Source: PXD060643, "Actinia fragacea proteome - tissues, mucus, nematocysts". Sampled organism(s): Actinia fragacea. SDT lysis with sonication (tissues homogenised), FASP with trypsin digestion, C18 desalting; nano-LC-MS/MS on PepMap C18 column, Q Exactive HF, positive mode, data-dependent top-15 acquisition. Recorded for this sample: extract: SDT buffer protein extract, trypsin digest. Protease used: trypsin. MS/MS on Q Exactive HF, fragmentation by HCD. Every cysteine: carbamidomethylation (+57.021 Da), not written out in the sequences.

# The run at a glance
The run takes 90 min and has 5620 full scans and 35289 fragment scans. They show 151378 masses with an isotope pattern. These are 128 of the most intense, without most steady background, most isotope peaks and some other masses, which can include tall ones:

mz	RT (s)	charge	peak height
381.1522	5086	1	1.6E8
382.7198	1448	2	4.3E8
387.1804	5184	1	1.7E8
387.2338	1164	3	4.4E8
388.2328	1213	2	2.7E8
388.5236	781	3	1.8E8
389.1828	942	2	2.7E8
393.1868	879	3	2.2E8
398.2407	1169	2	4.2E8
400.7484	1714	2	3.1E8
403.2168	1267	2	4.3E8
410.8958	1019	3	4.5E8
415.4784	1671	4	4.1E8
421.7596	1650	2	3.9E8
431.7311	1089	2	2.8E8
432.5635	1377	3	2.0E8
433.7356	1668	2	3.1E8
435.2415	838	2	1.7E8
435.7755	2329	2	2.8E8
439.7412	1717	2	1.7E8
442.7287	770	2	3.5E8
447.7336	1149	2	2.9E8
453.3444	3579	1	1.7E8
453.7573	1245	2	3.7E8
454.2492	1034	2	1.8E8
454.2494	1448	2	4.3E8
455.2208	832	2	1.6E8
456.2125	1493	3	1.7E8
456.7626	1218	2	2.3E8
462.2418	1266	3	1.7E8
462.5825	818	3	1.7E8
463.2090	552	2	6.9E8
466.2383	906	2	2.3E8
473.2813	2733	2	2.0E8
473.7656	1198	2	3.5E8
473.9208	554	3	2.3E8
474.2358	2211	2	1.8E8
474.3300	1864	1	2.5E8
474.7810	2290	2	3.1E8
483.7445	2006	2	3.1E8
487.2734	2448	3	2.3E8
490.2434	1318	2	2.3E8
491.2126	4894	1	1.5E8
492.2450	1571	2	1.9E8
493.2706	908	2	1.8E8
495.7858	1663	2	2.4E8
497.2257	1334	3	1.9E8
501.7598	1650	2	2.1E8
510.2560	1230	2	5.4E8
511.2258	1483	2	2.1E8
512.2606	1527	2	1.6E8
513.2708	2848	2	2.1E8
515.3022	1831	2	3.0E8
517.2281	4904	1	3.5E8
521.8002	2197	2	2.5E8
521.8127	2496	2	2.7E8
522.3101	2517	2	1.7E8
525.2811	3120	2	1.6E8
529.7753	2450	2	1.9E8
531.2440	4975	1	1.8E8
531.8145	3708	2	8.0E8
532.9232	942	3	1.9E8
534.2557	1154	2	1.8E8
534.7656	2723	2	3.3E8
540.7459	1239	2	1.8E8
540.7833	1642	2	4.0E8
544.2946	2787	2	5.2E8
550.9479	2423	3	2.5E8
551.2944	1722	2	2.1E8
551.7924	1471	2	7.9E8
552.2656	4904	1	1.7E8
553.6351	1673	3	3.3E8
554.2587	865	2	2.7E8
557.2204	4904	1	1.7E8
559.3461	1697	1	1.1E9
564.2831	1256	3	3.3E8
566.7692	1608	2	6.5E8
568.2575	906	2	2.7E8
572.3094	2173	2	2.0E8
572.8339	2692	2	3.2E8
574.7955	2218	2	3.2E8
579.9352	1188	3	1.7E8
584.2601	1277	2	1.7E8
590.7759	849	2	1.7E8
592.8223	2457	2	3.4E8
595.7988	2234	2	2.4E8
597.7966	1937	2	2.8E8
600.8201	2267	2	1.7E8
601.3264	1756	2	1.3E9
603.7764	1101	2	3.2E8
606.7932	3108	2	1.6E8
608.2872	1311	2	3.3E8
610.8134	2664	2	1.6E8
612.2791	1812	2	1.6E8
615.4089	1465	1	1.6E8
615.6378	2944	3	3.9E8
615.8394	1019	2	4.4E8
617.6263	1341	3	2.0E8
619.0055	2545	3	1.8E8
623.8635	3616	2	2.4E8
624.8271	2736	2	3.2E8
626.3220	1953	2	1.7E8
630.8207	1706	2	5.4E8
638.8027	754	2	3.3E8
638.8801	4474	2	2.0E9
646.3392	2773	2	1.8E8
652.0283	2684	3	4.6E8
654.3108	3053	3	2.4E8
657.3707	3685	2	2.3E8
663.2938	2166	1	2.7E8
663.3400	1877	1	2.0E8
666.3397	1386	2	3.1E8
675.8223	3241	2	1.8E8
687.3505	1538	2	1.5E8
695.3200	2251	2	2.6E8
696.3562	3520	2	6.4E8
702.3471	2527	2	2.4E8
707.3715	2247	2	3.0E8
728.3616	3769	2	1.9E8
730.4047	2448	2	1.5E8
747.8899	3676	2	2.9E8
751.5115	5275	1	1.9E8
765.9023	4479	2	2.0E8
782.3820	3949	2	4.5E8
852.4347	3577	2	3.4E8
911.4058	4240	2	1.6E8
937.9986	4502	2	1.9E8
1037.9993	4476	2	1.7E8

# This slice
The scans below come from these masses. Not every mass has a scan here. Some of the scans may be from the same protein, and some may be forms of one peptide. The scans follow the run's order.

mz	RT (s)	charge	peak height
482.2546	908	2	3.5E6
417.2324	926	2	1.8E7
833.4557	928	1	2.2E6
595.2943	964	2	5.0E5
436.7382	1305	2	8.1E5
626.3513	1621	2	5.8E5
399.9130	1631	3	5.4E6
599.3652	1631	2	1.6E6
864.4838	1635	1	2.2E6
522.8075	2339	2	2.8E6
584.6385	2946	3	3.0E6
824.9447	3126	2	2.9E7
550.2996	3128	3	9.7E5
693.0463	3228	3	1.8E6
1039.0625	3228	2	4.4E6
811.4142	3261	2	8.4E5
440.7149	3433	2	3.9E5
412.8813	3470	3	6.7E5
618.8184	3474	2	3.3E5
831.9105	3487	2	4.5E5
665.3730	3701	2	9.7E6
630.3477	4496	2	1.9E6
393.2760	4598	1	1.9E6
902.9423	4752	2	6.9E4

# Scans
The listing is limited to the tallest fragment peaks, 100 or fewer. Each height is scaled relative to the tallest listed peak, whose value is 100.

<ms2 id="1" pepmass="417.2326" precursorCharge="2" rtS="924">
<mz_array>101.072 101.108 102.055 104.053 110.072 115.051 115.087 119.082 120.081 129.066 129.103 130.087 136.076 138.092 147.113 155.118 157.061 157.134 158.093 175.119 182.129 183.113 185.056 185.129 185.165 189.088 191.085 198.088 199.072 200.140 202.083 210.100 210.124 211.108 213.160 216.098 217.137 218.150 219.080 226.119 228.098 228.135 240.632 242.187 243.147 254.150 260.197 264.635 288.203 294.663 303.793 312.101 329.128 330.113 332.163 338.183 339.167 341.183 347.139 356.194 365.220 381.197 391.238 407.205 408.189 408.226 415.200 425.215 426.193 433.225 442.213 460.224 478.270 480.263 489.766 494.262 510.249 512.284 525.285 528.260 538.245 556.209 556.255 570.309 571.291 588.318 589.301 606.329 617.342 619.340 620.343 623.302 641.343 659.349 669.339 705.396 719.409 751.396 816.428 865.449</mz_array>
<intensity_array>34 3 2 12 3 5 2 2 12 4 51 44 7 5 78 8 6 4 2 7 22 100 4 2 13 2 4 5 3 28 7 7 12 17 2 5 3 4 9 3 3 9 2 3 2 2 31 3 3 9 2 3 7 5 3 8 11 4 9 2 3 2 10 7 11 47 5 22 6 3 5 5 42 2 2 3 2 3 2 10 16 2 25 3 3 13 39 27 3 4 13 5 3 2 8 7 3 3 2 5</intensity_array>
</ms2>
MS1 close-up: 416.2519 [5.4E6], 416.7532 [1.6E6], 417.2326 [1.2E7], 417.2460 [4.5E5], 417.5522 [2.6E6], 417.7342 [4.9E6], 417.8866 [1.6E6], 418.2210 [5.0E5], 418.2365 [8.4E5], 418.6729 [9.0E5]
Peptide candidates: {"QVAGSMKL": "firm"}
From: ATP synthase subunit alpha (LOC116299282, A0A6P8ICY6, Actinia tenebrosa)
Assignments: 260.197 -> y2, 391.238 -> y3, 478.270 -> y4, 606.329 -> y6, 705.396 -> y7, 228.135 -> b2, 356.194 -> b4, 242.187 -> y2-H2O, 588.318 -> y6-H2O, 589.301 -> y6-NH3, 294.663 -> y6-H2O^2, 210.124 -> b2-H2O, 211.108 -> b2-NH3, 338.183 -> b4-H2O, 339.167 -> b4-NH3, 425.215 -> b5-H2O, 556.255 -> b6-H2O, 101.072 -> a1, 200.140 -> a2, 408.226 -> parent-H2O^2, 198.088 -> internal AGS-H2O, 216.098 -> internal AGS, 347.139 -> internal AGSM, 101.108 -> Imm-K, 104.053 -> Imm-M

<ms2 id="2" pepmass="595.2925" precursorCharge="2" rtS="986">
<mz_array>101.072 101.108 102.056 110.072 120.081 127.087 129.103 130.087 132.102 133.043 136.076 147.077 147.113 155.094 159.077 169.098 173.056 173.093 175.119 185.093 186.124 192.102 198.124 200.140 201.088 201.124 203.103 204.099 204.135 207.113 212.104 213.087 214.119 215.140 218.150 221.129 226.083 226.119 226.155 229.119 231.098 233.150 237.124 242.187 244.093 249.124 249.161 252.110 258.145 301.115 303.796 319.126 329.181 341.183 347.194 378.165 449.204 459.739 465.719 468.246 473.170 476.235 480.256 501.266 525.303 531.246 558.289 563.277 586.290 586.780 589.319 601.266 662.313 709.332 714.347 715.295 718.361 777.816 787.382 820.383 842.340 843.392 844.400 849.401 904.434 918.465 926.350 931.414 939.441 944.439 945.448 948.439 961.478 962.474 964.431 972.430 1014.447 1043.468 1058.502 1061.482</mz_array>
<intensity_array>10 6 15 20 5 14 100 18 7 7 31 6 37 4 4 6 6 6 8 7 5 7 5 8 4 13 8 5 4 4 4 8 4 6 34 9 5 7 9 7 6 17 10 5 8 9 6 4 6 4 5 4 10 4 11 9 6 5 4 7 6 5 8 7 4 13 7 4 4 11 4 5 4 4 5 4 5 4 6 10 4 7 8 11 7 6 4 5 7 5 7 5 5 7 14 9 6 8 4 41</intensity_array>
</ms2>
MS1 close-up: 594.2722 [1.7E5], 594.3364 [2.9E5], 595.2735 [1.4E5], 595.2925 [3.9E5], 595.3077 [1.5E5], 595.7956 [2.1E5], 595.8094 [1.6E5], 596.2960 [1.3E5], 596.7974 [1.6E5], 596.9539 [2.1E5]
Peptide candidates: {"KPDMELEEAK": "firm"}
From: Proteasome subunit beta (LOC116296187, A0A6P8I530, Actinia tenebrosa)
Assignments: 147.113 -> y1, 218.150 -> y2, 347.194 -> y3, 476.235 -> y4, 589.319 -> y5, 718.361 -> y6, 849.401 -> y7, 964.431 -> y8, 1061.482 -> y9, 531.246 -> y9^2, 226.155 -> b2, 341.183 -> b3, 601.266 -> b5, 714.347 -> b6, 843.392 -> b7, 972.430 -> b8, 1043.468 -> b9, 129.103 -> y1-H2O, 130.087 -> y1-NH3, 200.140 -> y2-H2O, 201.124 -> y2-NH3, 329.181 -> y3-H2O, 101.108 -> a1, 944.439 -> a8, 586.290 -> parent-H2O^2, 586.780 -> parent-NH3^2, 473.170 -> internal PDME, 715.295 -> internal PDMELE, 102.056 -> Imm-E, 844.400 -> b7 iso1

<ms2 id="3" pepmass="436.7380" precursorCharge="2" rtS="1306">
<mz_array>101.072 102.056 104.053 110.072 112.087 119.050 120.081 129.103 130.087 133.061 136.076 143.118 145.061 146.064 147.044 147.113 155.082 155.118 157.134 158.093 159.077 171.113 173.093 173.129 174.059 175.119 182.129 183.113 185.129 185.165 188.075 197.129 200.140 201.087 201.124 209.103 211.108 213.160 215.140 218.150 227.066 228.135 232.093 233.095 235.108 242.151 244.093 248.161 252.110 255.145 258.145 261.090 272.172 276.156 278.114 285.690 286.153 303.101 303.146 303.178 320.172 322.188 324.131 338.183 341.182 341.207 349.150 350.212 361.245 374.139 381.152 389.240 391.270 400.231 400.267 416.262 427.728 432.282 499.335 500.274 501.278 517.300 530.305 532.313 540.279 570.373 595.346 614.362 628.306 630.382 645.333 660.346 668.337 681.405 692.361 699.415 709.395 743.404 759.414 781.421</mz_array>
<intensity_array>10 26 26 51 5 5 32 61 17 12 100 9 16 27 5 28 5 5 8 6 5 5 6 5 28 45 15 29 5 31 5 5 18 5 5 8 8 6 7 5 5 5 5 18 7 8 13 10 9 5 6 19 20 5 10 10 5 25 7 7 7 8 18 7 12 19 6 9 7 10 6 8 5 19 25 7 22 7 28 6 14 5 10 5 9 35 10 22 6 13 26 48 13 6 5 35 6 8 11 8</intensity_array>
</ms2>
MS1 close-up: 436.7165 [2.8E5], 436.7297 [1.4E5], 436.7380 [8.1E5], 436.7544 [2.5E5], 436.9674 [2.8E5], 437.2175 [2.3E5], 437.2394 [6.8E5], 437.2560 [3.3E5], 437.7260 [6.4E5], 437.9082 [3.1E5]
Peptide candidates: {"(+42.01)-MEAVKPR": "firm"}
From: Ectopic P granules protein 5 homolog (LOC116305044, A0A6P8IUW8, Actinia tenebrosa)
Assignments: 175.119 -> y1, 272.172 -> y2, 400.267 -> y3, 499.335 -> y4, 570.373 -> y5, 285.690 -> y5^2, 699.415 -> y6, 350.212 -> y6^2, 174.059 -> b1, 303.101 -> b2, 374.139 -> b3, 158.093 -> y1-NH3, 255.145 -> y2-NH3, 681.405 -> y6-H2O, 341.207 -> y6-H2O^2, 146.064 -> a1, 427.728 -> parent-H2O^2, 102.056 -> Imm-E, 104.053 -> Imm-M, 112.087 -> Imm-R-NH3

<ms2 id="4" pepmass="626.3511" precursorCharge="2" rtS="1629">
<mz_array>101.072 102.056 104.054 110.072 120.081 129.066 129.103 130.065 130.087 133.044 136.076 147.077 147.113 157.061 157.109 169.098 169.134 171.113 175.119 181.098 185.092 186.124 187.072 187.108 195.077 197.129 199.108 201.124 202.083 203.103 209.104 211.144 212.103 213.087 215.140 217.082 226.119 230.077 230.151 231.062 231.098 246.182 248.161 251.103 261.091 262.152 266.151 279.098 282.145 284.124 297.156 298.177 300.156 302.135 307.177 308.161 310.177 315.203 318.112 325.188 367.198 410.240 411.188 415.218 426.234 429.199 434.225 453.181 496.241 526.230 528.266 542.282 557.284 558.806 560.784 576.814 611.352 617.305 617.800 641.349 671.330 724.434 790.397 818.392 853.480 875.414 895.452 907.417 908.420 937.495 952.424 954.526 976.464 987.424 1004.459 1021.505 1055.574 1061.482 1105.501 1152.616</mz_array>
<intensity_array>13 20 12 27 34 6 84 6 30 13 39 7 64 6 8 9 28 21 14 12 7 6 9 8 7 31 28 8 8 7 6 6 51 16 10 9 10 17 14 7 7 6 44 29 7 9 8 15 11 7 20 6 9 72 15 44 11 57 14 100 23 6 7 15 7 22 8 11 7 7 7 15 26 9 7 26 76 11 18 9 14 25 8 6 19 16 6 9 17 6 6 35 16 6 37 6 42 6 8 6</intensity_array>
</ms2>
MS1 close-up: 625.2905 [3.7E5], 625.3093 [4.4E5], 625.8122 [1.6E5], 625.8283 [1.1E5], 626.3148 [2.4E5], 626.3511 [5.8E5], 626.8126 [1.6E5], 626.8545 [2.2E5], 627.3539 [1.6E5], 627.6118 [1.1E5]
Peptide candidates: {"VPTTELPAQPAK": "firm"}
From: Charged multivesicular body protein 4b-like (LOC116300389, A0A6P8IEC3, Actinia tenebrosa)
Assignments: 147.113 -> y1, 315.203 -> y3, 611.352 -> y6, 724.434 -> y7, 853.480 -> y8, 954.526 -> y9, 1055.574 -> y10, 1152.616 -> y11, 576.814 -> y11^2, 197.129 -> b2, 298.177 -> b3, 528.266 -> b5, 641.349 -> b6, 937.495 -> b9, 129.103 -> y1-H2O, 130.087 -> y1-NH3, 201.124 -> y2-NH3, 426.234 -> y4-NH3, 169.134 -> a2, 282.145 -> internal PTT-H2O, 297.156 -> internal PAQ, 300.156 -> internal PTT, 410.240 -> internal LPAQ, 429.199 -> internal PTTE, 542.282 -> internal PTTEL, 101.072 -> Imm-Q, 102.056 -> Imm-E

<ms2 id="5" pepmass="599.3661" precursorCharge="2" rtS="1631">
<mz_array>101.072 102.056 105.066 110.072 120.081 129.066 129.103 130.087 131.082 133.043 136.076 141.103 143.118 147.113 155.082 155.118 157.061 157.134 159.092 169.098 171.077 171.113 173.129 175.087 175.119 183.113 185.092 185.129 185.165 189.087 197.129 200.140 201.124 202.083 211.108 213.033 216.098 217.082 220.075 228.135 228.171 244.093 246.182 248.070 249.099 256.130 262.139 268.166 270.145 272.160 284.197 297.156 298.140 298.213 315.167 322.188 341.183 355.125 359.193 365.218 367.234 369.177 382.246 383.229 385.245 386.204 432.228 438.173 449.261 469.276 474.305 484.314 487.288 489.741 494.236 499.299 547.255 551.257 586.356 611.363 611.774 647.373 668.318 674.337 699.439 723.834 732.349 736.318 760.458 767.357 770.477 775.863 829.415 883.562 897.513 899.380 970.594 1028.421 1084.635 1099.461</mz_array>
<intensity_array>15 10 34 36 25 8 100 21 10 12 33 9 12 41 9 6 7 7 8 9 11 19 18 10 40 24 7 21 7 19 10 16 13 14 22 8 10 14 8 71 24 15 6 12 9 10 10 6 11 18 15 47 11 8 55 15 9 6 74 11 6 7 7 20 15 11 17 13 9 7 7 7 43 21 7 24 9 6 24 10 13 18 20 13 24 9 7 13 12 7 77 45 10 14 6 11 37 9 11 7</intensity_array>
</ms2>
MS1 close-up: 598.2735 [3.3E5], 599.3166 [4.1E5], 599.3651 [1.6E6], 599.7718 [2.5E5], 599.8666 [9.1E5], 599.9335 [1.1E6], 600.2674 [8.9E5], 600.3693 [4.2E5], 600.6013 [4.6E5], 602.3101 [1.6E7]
Peptide candidates: {"LNSIALVKPDK": "firm"}
From: Programmed cell death protein 5 (LOC116304731, A0A6P8IWM2, Actinia tenebrosa)
Assignments: 147.113 -> y1, 262.139 -> y2, 359.193 -> y3, 487.288 -> y4, 586.356 -> y5, 699.439 -> y6, 770.477 -> y7, 883.562 -> y8, 970.594 -> y9, 1084.635 -> y10, 228.135 -> b2, 315.167 -> b3, 129.103 -> y1-H2O, 130.087 -> y1-NH3, 341.183 -> y3-H2O, 469.276 -> y4-H2O, 211.108 -> b2-NH3, 297.156 -> b3-H2O, 298.140 -> b3-NH3, 200.140 -> a2, 272.160 -> internal SIA, 284.197 -> internal ALV, 298.213 -> internal IAL, 385.245 -> internal SIAL, 386.204 -> internal NSIA

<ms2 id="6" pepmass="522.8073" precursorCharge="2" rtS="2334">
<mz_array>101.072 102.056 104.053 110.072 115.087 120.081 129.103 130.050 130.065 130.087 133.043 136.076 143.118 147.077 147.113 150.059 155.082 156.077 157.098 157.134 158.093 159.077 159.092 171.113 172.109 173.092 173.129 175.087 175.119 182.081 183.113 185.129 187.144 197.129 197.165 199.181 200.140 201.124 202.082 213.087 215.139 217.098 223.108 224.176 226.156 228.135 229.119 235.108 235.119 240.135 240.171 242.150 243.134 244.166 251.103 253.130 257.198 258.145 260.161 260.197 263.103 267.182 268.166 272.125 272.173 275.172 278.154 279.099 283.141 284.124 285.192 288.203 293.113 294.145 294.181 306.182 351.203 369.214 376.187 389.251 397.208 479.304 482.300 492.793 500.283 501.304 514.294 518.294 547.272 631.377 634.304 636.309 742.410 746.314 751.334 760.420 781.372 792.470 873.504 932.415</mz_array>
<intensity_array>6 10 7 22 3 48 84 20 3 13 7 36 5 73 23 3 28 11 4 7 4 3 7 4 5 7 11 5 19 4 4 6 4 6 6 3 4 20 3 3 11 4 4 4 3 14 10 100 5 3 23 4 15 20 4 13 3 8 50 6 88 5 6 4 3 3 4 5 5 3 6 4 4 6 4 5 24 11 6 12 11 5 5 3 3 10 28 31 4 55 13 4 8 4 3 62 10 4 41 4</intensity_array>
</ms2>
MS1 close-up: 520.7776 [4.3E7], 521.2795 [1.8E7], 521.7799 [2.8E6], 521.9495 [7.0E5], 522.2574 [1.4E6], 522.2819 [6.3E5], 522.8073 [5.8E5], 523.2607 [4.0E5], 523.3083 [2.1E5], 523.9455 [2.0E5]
Peptide candidates: {"KIGDLETLR": "good"}
From: Striated muscle preferentially expressed protein kinase-like (LOC116299105, A0A6P8I4W5, Actinia tenebrosa)
Assignments: 175.119 -> y1, 288.203 -> y2, 389.251 -> y3, 518.294 -> y4, 631.377 -> y5, 158.093 -> y1-NH3, 500.283 -> y4-H2O, 224.176 -> b2-H2O, 397.208 -> b4-NH3, 514.294 -> parent-NH3^2, 102.056 -> Imm-E

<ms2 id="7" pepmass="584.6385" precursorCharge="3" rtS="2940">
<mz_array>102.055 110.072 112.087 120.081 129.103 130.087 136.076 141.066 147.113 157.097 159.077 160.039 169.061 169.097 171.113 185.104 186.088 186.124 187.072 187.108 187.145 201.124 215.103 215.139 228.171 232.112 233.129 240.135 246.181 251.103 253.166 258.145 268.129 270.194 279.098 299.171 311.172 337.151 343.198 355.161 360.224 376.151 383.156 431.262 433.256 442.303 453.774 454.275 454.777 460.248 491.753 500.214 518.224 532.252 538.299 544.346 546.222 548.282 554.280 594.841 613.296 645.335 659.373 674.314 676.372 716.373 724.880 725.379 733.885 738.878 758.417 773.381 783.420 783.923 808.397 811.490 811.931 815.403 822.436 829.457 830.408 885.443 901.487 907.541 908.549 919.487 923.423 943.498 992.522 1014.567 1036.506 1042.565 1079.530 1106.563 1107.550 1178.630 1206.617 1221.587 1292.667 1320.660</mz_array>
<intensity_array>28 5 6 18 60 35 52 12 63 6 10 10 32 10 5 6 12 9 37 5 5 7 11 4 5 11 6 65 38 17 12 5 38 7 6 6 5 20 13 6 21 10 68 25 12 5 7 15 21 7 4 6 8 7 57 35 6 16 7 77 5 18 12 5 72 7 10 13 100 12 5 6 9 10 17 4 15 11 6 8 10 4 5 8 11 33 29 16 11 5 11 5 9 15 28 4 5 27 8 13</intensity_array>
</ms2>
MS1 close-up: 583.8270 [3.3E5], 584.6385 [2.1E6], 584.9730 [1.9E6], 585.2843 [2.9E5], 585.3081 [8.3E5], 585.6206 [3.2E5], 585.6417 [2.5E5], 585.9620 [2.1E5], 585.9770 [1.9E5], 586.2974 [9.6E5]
Peptide candidates: {"EGVDYIRPYN(+0.98)IANVK": "firm"}
From: Proteasome subunit beta (LOC116296187, A0A6P8I530, Actinia tenebrosa)
Assignments: 147.113 -> y1, 246.181 -> y2, 360.224 -> y3, 431.262 -> y4, 544.346 -> y5, 659.373 -> y6, 822.436 -> y7, 919.487 -> y8, 460.248 -> y8^2, 538.299 -> y9^2, 594.841 -> y10^2, 676.372 -> y11^2, 733.885 -> y12^2, 783.420 -> y13^2, 811.931 -> y14^2, 187.072 -> b2, 129.103 -> y1-H2O, 130.087 -> y1-NH3, 228.171 -> y2-H2O, 343.198 -> y3-NH3, 724.880 -> y12-H2O^2, 725.379 -> y12-NH3^2, 169.061 -> b2-H2O, 268.129 -> b3-H2O, 383.156 -> b4-H2O, 546.222 -> b5-H2O, 815.403 -> b7-H2O, 102.055 -> a1, 159.077 -> a2, 258.145 -> a3, 157.097 -> internal GV, 186.088 -> internal AN, 187.108 -> internal VD-CO, 215.103 -> internal VD, 251.103 -> internal DY-CO, 270.194 -> internal IR, 279.098 -> internal DY, 299.171 -> internal IAN, 376.151 -> internal PYN(+0.98), 433.256 -> internal YIR, 532.252 -> internal RPYN(+0.98), 548.282 -> internal DYIR, 674.314 -> internal PYN(+0.98)IAN, 112.087 -> Imm-R-NH3, 136.076 -> Imm-Y, 783.923 -> y13^2 iso1

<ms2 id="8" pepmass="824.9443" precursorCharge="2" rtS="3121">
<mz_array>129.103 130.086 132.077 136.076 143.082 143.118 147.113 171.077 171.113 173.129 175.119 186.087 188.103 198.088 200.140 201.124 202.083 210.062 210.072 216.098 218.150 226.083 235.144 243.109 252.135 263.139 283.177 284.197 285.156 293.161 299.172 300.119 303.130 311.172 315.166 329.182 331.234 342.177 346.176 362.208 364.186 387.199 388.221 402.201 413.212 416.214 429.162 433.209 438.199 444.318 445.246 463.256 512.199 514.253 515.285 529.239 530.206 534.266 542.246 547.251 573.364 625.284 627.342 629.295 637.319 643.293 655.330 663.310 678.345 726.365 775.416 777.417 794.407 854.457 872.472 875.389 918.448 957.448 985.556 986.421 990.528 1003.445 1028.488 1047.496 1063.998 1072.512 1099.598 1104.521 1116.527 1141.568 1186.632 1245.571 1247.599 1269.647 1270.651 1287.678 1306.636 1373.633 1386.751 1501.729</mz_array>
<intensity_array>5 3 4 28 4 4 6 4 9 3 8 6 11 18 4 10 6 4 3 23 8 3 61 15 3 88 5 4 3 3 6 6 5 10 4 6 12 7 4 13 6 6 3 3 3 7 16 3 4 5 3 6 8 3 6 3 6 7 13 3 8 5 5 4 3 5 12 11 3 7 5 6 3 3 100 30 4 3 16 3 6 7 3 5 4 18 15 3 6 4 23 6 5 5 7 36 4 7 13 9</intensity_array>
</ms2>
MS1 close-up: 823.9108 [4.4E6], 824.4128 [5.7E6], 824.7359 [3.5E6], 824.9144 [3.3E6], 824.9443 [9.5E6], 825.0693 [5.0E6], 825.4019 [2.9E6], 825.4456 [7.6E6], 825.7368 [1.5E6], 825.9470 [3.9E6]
Peptide candidates: {"VYVTSNLPSDEILAK": "firm"}
From: Copper transport protein ATOX1 (LOC116308773, A0A6P8J5W7, Actinia tenebrosa)
Assignments: 147.113 -> y1, 218.150 -> y2, 331.234 -> y3, 444.318 -> y4, 573.364 -> y5, 775.416 -> y7, 872.472 -> y8, 985.556 -> y9, 1099.598 -> y10, 1186.632 -> y11, 1287.678 -> y12, 1386.751 -> y13, 263.139 -> b2, 362.208 -> b3, 463.256 -> b4, 777.417 -> b7, 129.103 -> y1-H2O, 130.086 -> y1-NH3, 200.140 -> y2-H2O, 201.124 -> y2-NH3, 854.457 -> y8-H2O, 1270.651 -> y12-NH3, 445.246 -> b4-H2O, 235.144 -> a2, 202.083 -> internal SN, 300.119 -> internal PSD, 303.130 -> internal TSN, 315.166 -> internal SNL, 346.176 -> internal YVT-H2O, 364.186 -> internal YVT, 402.201 -> internal VTSN, 416.214 -> internal TSNL, 429.162 -> internal PSDE, 542.246 -> internal PSDEI, 655.330 -> internal PSDEIL, 136.076 -> Imm-Y

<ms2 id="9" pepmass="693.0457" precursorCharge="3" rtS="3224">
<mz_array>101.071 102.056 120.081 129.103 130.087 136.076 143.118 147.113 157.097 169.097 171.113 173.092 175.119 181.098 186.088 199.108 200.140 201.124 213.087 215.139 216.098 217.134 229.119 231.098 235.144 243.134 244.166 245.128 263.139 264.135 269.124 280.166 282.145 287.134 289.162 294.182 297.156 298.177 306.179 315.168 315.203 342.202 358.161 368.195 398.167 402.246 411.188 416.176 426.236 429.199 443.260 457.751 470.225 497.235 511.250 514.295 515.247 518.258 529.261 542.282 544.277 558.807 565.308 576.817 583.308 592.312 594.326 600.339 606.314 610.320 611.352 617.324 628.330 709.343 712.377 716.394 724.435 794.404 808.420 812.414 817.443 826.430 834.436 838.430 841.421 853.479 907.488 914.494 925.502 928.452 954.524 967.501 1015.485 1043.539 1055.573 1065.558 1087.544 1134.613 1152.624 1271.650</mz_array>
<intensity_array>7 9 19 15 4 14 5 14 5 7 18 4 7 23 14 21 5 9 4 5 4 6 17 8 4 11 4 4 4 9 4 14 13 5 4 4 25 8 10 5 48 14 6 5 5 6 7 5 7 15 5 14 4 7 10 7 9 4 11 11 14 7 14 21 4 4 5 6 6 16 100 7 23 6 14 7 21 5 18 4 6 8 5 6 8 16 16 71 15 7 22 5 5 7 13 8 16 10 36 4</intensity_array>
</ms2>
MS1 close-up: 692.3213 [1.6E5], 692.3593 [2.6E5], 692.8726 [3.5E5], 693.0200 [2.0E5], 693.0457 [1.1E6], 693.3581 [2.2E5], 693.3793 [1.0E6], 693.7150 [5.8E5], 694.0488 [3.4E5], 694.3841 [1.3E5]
Compared with scan 4, the neutral mass is about 825.43 Da heavier. The peaks in common include that scan's y3, y6, y7, y8, y9, y10, y11 and y11^2.
Peptide candidates: {"VGGTAELPTVPTTELPAQPAK": "firm"}
From: Charged multivesicular body protein 4b-like (LOC116300389, A0A6P8IEC3, Actinia tenebrosa)
Assignments: 147.113 -> y1, 315.203 -> y3, 443.260 -> y4, 514.295 -> y5, 611.352 -> y6, 306.179 -> y6^2, 724.435 -> y7, 853.479 -> y8, 954.524 -> y9, 1055.573 -> y10, 1152.624 -> y11, 576.817 -> y11^2, 157.097 -> b2, 315.168 -> b4, 515.247 -> b6, 628.330 -> b7, 826.430 -> b9, 925.502 -> b10, 130.087 -> y1-NH3, 200.140 -> y2-H2O, 201.124 -> y2-NH3, 298.177 -> y3-NH3, 426.236 -> y4-NH3, 594.326 -> y6-NH3, 1134.613 -> y11-H2O, 716.394 -> y14-H2O^2, 297.156 -> b4-H2O, 368.195 -> b5-H2O, 497.235 -> b6-H2O, 610.320 -> b7-H2O, 808.420 -> b9-H2O, 907.488 -> b10-H2O, 129.103 -> a2, 600.339 -> a7, 169.097 -> internal PA, 171.113 -> internal PT-CO, 173.092 -> internal TA, 181.098 -> internal PT-H2O, 199.108 -> internal PT, 213.087 -> internal TE-H2O, 215.139 -> internal EL-CO, 216.098 -> internal GGT, 231.098 -> internal TE, 243.134 -> internal EL, 287.134 -> internal GGTA, 429.199 -> internal PTTE, 542.282 -> internal PTTEL, 101.071 -> Imm-Q, 102.056 -> Imm-E

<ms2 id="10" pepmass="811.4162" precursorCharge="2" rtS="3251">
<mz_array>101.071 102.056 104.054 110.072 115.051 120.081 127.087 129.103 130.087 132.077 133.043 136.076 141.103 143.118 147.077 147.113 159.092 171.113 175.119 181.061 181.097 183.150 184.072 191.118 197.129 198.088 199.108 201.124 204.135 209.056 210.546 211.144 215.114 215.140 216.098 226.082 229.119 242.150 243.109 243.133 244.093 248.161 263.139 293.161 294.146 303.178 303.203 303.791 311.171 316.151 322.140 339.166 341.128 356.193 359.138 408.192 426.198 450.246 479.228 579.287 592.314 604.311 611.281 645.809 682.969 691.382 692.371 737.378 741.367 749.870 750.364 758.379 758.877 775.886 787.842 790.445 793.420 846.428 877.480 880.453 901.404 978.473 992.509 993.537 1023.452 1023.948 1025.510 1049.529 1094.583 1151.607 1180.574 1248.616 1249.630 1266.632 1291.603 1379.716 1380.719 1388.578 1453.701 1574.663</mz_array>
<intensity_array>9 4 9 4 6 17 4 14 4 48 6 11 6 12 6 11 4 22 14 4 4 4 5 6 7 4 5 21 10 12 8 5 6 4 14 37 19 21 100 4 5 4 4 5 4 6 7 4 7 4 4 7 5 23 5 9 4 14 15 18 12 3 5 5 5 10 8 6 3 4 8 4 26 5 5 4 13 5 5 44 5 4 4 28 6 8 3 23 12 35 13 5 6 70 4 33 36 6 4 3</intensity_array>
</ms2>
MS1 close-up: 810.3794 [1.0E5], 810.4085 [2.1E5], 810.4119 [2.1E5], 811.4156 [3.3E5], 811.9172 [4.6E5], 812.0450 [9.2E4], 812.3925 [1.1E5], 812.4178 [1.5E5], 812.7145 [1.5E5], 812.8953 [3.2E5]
Peptide candidates: {"NQIDGTLSTIEFQR": "firm"}
From: Charged multivesicular body protein 4b-like (LOC116300389, A0A6P8IEC3, Actinia tenebrosa)
Assignments: 175.119 -> y1, 303.178 -> y2, 450.246 -> y3, 579.287 -> y4, 692.371 -> y5, 793.420 -> y6, 880.453 -> y7, 993.537 -> y8, 1094.583 -> y9, 1151.607 -> y10, 1266.632 -> y11, 1379.716 -> y12, 243.109 -> b2, 356.193 -> b3, 1248.616 -> y11-H2O, 226.082 -> b2-NH3, 339.166 -> b3-NH3, 611.281 -> b6-H2O, 215.114 -> a2, 197.129 -> internal TL-H2O, 201.124 -> internal LS, 215.140 -> internal TL, 229.119 -> internal ID, 242.150 -> internal QI, 243.133 -> internal IE, 101.071 -> Imm-Q, 102.056 -> Imm-E, 120.081 -> Imm-F, 1249.630 -> y11-H2O iso1, 1380.719 -> y12 iso1

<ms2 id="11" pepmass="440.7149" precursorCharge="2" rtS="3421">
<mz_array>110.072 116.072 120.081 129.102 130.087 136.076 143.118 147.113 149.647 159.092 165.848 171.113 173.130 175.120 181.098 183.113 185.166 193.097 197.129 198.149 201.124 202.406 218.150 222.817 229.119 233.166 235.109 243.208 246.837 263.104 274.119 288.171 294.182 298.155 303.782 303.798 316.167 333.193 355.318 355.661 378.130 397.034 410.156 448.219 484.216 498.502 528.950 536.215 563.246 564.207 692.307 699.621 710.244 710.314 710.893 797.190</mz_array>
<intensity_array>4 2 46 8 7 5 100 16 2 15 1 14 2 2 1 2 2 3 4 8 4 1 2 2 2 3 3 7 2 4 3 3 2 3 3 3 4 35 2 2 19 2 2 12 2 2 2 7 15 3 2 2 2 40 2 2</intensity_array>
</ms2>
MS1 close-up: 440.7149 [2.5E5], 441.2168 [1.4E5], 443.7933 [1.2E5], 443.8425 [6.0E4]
Peptide candidates: {"GLFDDWK": "firm"}
From: Lipoxygenase homology domain-containing protein 1-like (LOC116288379, A0A6P8HEM2, Actinia tenebrosa)
Assignments: 147.113 -> y1, 333.193 -> y2, 448.219 -> y3, 563.246 -> y4, 710.314 -> y5, 355.661 -> y5^2, 171.113 -> b2, 129.102 -> y1-H2O, 130.087 -> y1-NH3, 316.167 -> y2-NH3, 692.307 -> y5-H2O, 143.118 -> a2, 235.109 -> internal FD-CO, 263.104 -> internal FD, 378.130 -> internal FDD, 564.207 -> internal FDDW, 120.081 -> Imm-F, 159.092 -> Imm-W

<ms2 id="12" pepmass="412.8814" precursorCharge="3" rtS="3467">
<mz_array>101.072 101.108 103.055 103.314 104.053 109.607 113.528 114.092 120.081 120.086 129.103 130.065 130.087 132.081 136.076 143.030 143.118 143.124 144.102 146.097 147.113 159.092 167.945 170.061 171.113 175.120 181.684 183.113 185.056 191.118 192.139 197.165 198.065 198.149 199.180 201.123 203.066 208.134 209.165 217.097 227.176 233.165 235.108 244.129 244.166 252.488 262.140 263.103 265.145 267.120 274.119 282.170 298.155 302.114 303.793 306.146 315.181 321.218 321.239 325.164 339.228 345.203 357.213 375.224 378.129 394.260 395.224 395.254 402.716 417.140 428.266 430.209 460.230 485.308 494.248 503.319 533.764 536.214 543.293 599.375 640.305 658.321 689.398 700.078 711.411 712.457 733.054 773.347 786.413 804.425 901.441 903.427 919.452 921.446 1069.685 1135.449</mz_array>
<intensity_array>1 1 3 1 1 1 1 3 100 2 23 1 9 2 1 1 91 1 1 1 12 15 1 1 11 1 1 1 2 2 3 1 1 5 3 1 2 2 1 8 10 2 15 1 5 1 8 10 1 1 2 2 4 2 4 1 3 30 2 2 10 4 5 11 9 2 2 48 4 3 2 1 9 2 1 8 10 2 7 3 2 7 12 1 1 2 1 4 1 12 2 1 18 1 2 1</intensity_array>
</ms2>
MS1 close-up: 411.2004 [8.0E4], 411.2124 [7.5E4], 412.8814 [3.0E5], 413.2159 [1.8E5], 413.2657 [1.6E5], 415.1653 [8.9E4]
Against scan 11, the neutral mass is about 356.21 Da heavier. The peaks in common include that scan's b2 and y1. Moved by the same mass, divided by the ion's charge: that scan's y2 to 689.398 (y5 here), y3 to 804.425 (y6 here), y4 to 919.452 (y7 here), y5^2 to 533.764 (y8^2 here).
Peptide candidates: {"GLFDDWKLDK": "firm"}
From: Lipoxygenase homology domain-containing protein 1-like (LOC116288379, A0A6P8HEM2, Actinia tenebrosa)
Assignments: 147.113 -> y1, 262.140 -> y2, 375.224 -> y3, 503.319 -> y4, 689.398 -> y5, 345.203 -> y5^2, 804.425 -> y6, 402.716 -> y6^2, 919.452 -> y7, 460.230 -> y7^2, 533.764 -> y8^2, 171.113 -> b2, 129.103 -> y1-H2O, 130.087 -> y1-NH3, 244.129 -> y2-H2O, 357.213 -> y3-H2O, 485.308 -> y4-H2O, 786.413 -> y6-H2O, 901.441 -> y7-H2O, 143.118 -> a2, 235.108 -> internal FD-CO, 263.103 -> internal FD, 274.119 -> internal DW-CO, 302.114 -> internal DW, 315.181 -> internal WK, 378.129 -> internal FDD, 417.140 -> internal DDW, 428.266 -> internal WKL, 430.209 -> internal DWK, 543.293 -> internal DWKL, 101.108 -> Imm-K, 120.081 -> Imm-F, 159.092 -> Imm-W

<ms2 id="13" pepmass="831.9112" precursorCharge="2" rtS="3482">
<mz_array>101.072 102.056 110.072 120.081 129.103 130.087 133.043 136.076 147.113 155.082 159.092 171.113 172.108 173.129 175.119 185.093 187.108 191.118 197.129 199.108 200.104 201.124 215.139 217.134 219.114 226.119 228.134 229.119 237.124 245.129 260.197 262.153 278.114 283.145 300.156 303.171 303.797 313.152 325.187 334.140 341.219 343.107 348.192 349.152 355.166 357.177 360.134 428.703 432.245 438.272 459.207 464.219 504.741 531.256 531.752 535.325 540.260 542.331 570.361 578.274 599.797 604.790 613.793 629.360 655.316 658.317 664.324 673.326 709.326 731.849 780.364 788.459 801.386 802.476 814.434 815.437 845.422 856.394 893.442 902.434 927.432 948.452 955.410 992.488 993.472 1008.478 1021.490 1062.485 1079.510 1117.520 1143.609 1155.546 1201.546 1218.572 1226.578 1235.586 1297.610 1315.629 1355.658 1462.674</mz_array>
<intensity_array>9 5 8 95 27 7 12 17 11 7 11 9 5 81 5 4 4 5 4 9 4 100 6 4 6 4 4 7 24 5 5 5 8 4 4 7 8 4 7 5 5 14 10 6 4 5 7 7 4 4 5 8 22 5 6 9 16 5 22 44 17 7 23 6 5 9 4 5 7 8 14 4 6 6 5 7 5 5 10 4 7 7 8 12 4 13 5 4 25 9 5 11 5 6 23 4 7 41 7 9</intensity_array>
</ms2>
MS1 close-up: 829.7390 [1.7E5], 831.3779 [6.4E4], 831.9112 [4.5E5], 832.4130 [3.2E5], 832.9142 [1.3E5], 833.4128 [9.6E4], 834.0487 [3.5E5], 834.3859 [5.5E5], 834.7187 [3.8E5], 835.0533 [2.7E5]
Peptide candidates: {"TVFPTNTTGHALDAFA": "firm"}
From: Xaa-Pro aminopeptidase 1-like isoform X1 (LOC116296816, A0A6P8I7U4, Actinia tenebrosa)
Assignments: 237.124 -> y2, 801.386 -> y8, 902.434 -> y9, 1117.520 -> y11, 1218.572 -> y12, 1315.629 -> y13, 658.317 -> y13^2, 1462.674 -> y14, 731.849 -> y14^2, 201.124 -> b2, 348.192 -> b3, 1355.658 -> b13, 219.114 -> y2-H2O, 1201.546 -> y12-NH3, 1297.610 -> y13-H2O, 173.129 -> a2, 300.156 -> internal ALD, 313.152 -> internal PTN, 334.140 -> internal DAF, 110.072 -> Imm-H, 120.081 -> Imm-F

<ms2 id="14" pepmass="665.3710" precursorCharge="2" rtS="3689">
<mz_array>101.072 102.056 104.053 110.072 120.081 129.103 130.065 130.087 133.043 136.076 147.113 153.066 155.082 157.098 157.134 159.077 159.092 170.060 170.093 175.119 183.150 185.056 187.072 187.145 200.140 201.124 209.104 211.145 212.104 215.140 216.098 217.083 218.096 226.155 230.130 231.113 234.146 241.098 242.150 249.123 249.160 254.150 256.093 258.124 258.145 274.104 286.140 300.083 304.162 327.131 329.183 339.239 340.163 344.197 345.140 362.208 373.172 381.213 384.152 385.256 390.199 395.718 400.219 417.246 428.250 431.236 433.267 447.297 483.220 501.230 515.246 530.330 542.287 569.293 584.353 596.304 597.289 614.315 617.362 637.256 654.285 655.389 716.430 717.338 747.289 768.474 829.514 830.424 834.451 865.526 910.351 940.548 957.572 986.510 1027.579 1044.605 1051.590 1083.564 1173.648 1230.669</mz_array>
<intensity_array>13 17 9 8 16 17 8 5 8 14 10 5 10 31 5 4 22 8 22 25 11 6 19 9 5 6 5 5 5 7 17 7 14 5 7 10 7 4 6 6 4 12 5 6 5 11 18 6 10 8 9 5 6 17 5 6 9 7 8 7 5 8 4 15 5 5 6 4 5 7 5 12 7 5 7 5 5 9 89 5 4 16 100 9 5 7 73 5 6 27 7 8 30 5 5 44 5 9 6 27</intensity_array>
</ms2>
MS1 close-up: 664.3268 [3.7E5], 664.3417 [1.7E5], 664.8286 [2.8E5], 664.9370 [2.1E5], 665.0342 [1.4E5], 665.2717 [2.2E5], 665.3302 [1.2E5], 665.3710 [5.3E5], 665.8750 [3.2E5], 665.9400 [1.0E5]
Peptide candidates: {"VGESQLVSLLER": "firm"}
From: Programmed cell death protein 5 (LOC116304731, A0A6P8IWM2, Actinia tenebrosa)
Assignments: 175.119 -> y1, 304.162 -> y2, 417.246 -> y3, 530.330 -> y4, 617.362 -> y5, 716.430 -> y6, 829.514 -> y7, 957.572 -> y8, 1044.605 -> y9, 1173.648 -> y10, 1230.669 -> y11, 157.098 -> b2, 286.140 -> b3, 373.172 -> b4, 501.230 -> b5, 614.315 -> b6, 400.219 -> y3-NH3, 940.548 -> y8-NH3, 1027.579 -> y9-NH3, 483.220 -> b5-H2O, 596.304 -> b6-H2O, 597.289 -> b6-NH3, 129.103 -> a2, 258.145 -> a3, 159.077 -> internal GE-CO, 187.072 -> internal GE, 201.124 -> internal SL, 216.098 -> internal SQ, 217.083 -> internal ES, 242.150 -> internal QL, 256.093 -> internal GES-H2O, 274.104 -> internal GES, 327.131 -> internal ESQ-H2O, 329.183 -> internal SQL, 345.140 -> internal ESQ, 428.250 -> internal SQLV, 101.072 -> Imm-Q, 102.056 -> Imm-E

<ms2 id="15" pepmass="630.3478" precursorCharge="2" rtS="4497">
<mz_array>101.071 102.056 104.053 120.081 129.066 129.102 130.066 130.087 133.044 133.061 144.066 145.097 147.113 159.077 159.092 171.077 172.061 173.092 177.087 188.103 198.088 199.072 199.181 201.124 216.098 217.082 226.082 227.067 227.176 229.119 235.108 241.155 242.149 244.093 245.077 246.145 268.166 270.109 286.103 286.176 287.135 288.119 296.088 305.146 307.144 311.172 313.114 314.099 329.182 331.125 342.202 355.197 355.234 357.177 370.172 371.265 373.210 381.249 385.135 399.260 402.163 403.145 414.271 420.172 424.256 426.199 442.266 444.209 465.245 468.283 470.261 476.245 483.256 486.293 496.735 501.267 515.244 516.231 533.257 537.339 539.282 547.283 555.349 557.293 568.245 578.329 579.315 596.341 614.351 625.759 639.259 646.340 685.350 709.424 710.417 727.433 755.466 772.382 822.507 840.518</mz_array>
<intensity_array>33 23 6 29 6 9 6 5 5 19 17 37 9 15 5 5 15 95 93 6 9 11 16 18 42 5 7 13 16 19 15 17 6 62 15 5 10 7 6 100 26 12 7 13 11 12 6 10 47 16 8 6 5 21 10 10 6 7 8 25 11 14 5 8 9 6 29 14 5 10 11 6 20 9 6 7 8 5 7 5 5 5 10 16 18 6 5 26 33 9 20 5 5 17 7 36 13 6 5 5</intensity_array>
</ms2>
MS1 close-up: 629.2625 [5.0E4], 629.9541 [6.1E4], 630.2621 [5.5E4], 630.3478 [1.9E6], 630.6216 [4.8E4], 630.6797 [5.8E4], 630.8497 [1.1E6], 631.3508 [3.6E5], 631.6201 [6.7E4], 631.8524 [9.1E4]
Peptide candidates: {"TALLSQILDQSA": "firm"}
From: Programmed cell death protein 5 (LOC116304731, A0A6P8IWM2, Actinia tenebrosa)
Assignments: 177.087 -> y2, 305.146 -> y3, 420.172 -> y4, 533.257 -> y5, 646.340 -> y6, 173.092 -> b2, 286.176 -> b3, 399.260 -> b4, 486.293 -> b5, 614.351 -> b6, 727.433 -> b7, 840.518 -> b8, 159.077 -> y2-H2O, 287.135 -> y3-H2O, 288.119 -> y3-NH3, 402.163 -> y4-H2O, 403.145 -> y4-NH3, 515.244 -> y5-H2O, 516.231 -> y5-NH3, 268.166 -> b3-H2O, 381.249 -> b4-H2O, 468.283 -> b5-H2O, 596.341 -> b6-H2O, 709.424 -> b7-H2O, 822.507 -> b8-H2O, 145.097 -> a2, 371.265 -> a4, 188.103 -> internal SQ-CO, 198.088 -> internal SQ-H2O, 199.181 -> internal LL-CO, 201.124 -> internal LS, 216.098 -> internal SQ, 227.176 -> internal LL, 229.119 -> internal LD, 242.149 -> internal QI, 244.093 -> internal DQ, 311.172 -> internal LSQ-H2O, 313.114 -> internal DQS-H2O, 329.182 -> internal LSQ, 331.125 -> internal DQS, 342.202 -> internal ILD, 355.234 -> internal QIL, 357.177 -> internal LDQ, 442.266 -> internal LLSQ, 444.209 -> internal LDQS, 470.261 -> internal QILD, 101.071 -> Imm-Q

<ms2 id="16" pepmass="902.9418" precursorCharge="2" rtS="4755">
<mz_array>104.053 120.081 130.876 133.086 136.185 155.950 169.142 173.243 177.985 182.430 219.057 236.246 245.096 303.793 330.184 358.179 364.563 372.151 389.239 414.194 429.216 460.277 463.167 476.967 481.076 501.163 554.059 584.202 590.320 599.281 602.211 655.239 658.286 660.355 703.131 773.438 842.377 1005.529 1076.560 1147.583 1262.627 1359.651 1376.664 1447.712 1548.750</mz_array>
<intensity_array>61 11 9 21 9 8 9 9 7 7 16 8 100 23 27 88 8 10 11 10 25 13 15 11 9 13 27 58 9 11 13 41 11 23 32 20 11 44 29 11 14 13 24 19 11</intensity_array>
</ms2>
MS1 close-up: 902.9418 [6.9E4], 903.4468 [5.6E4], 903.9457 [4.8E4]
Peptide candidates: {"(+42.01)-AMIANDAATMLAEALEK": "good"}
From: Liprin-beta-2-like (LOC116307636, A0A6P8J2H9, Actinia tenebrosa)
Assignments: 389.239 -> y3, 460.277 -> y4, 660.355 -> y6, 773.438 -> y7, 1005.529 -> y9, 1076.560 -> y10, 1262.627 -> y12, 1376.664 -> y13, 1447.712 -> y14, 245.096 -> b2, 358.179 -> b3, 429.216 -> b4, 658.286 -> b6, 1359.651 -> y13-NH3, 330.184 -> a3, 372.151 -> internal ANDA, 104.053 -> Imm-M

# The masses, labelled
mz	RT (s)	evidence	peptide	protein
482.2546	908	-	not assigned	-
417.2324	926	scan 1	QVAGSMKL	ATP synthase subunit alpha (A0A6P8ICY6)
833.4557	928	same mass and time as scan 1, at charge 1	QVAGSMKL	ATP synthase subunit alpha (A0A6P8ICY6)
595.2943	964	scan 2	KPDMELEEAK	Proteasome subunit beta (A0A6P8I530)
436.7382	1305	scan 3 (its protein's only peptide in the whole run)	(+42.01)-MEAVKPR	Ectopic P granules protein 5 homolog (A0A6P8IUW8) (rests on one peptide)
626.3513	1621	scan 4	VPTTELPAQPAK	Charged multivesicular body protein 4b-like (A0A6P8IEC3)
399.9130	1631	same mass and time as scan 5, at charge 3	LNSIALVKPDK	Programmed cell death protein 5 (A0A6P8IWM2)
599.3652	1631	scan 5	LNSIALVKPDK	Programmed cell death protein 5 (A0A6P8IWM2)
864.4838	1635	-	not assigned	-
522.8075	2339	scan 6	KIGDLETLR	Striated muscle preferentially expressed protein kinase-like (A0A6P8I4W5)
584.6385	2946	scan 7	EGVDYIRPYN(+0.98)IANVK	Proteasome subunit beta (A0A6P8I530)
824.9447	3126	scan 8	VYVTSNLPSDEILAK	Copper transport protein ATOX1 (A0A6P8J5W7)
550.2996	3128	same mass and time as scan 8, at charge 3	VYVTSNLPSDEILAK	Copper transport protein ATOX1 (A0A6P8J5W7)
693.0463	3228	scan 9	VGGTAELPTVPTTELPAQPAK	Charged multivesicular body protein 4b-like (A0A6P8IEC3)
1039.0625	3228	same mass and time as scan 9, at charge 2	VGGTAELPTVPTTELPAQPAK	Charged multivesicular body protein 4b-like (A0A6P8IEC3)
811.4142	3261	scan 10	NQIDGTLSTIEFQR	Charged multivesicular body protein 4b-like (A0A6P8IEC3)
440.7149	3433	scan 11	GLFDDWK	Lipoxygenase homology domain-containing protein 1-like (A0A6P8HEM2)
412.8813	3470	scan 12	GLFDDWKLDK	Lipoxygenase homology domain-containing protein 1-like (A0A6P8HEM2)
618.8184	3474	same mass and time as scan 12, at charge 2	GLFDDWKLDK	Lipoxygenase homology domain-containing protein 1-like (A0A6P8HEM2)
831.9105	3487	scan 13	TVFPTNTTGHALDAFA	Xaa-Pro aminopeptidase 1-like isoform X1 (A0A6P8I7U4)
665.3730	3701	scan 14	VGESQLVSLLER	Programmed cell death protein 5 (A0A6P8IWM2)
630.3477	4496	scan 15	TALLSQILDQSA	Programmed cell death protein 5 (A0A6P8IWM2)
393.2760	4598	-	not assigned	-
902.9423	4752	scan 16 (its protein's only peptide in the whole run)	(+42.01)-AMIANDAATMLAEALEK	Liprin-beta-2-like (A0A6P8J2H9) (rests on one peptide)

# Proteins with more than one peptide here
- Scans 2 and 7: 2 peptides of Proteasome subunit beta (LOC116296187, A0A6P8I530, Actinia tenebrosa). These scans cover residues 185-194 and 223-237 of its 279 residues.
- Scans 4, 9 and 10: 3 peptides of Charged multivesicular body protein 4b-like (LOC116300389, A0A6P8IEC3, Actinia tenebrosa). These scans cover residues 74-87 and 177-197 of its 217 residues.
- Scans 5, 14 and 15: 3 peptides of Programmed cell death protein 5 (LOC116304731, A0A6P8IWM2, Actinia tenebrosa). These scans cover residues 47-58, 62-72 and 93-104 of its 130 residues.
- Scans 11 and 12: 2 peptides of Lipoxygenase homology domain-containing protein 1-like (LOC116288379, A0A6P8HEM2, Actinia tenebrosa). These scans cover residues 102-111 of its 142 residues.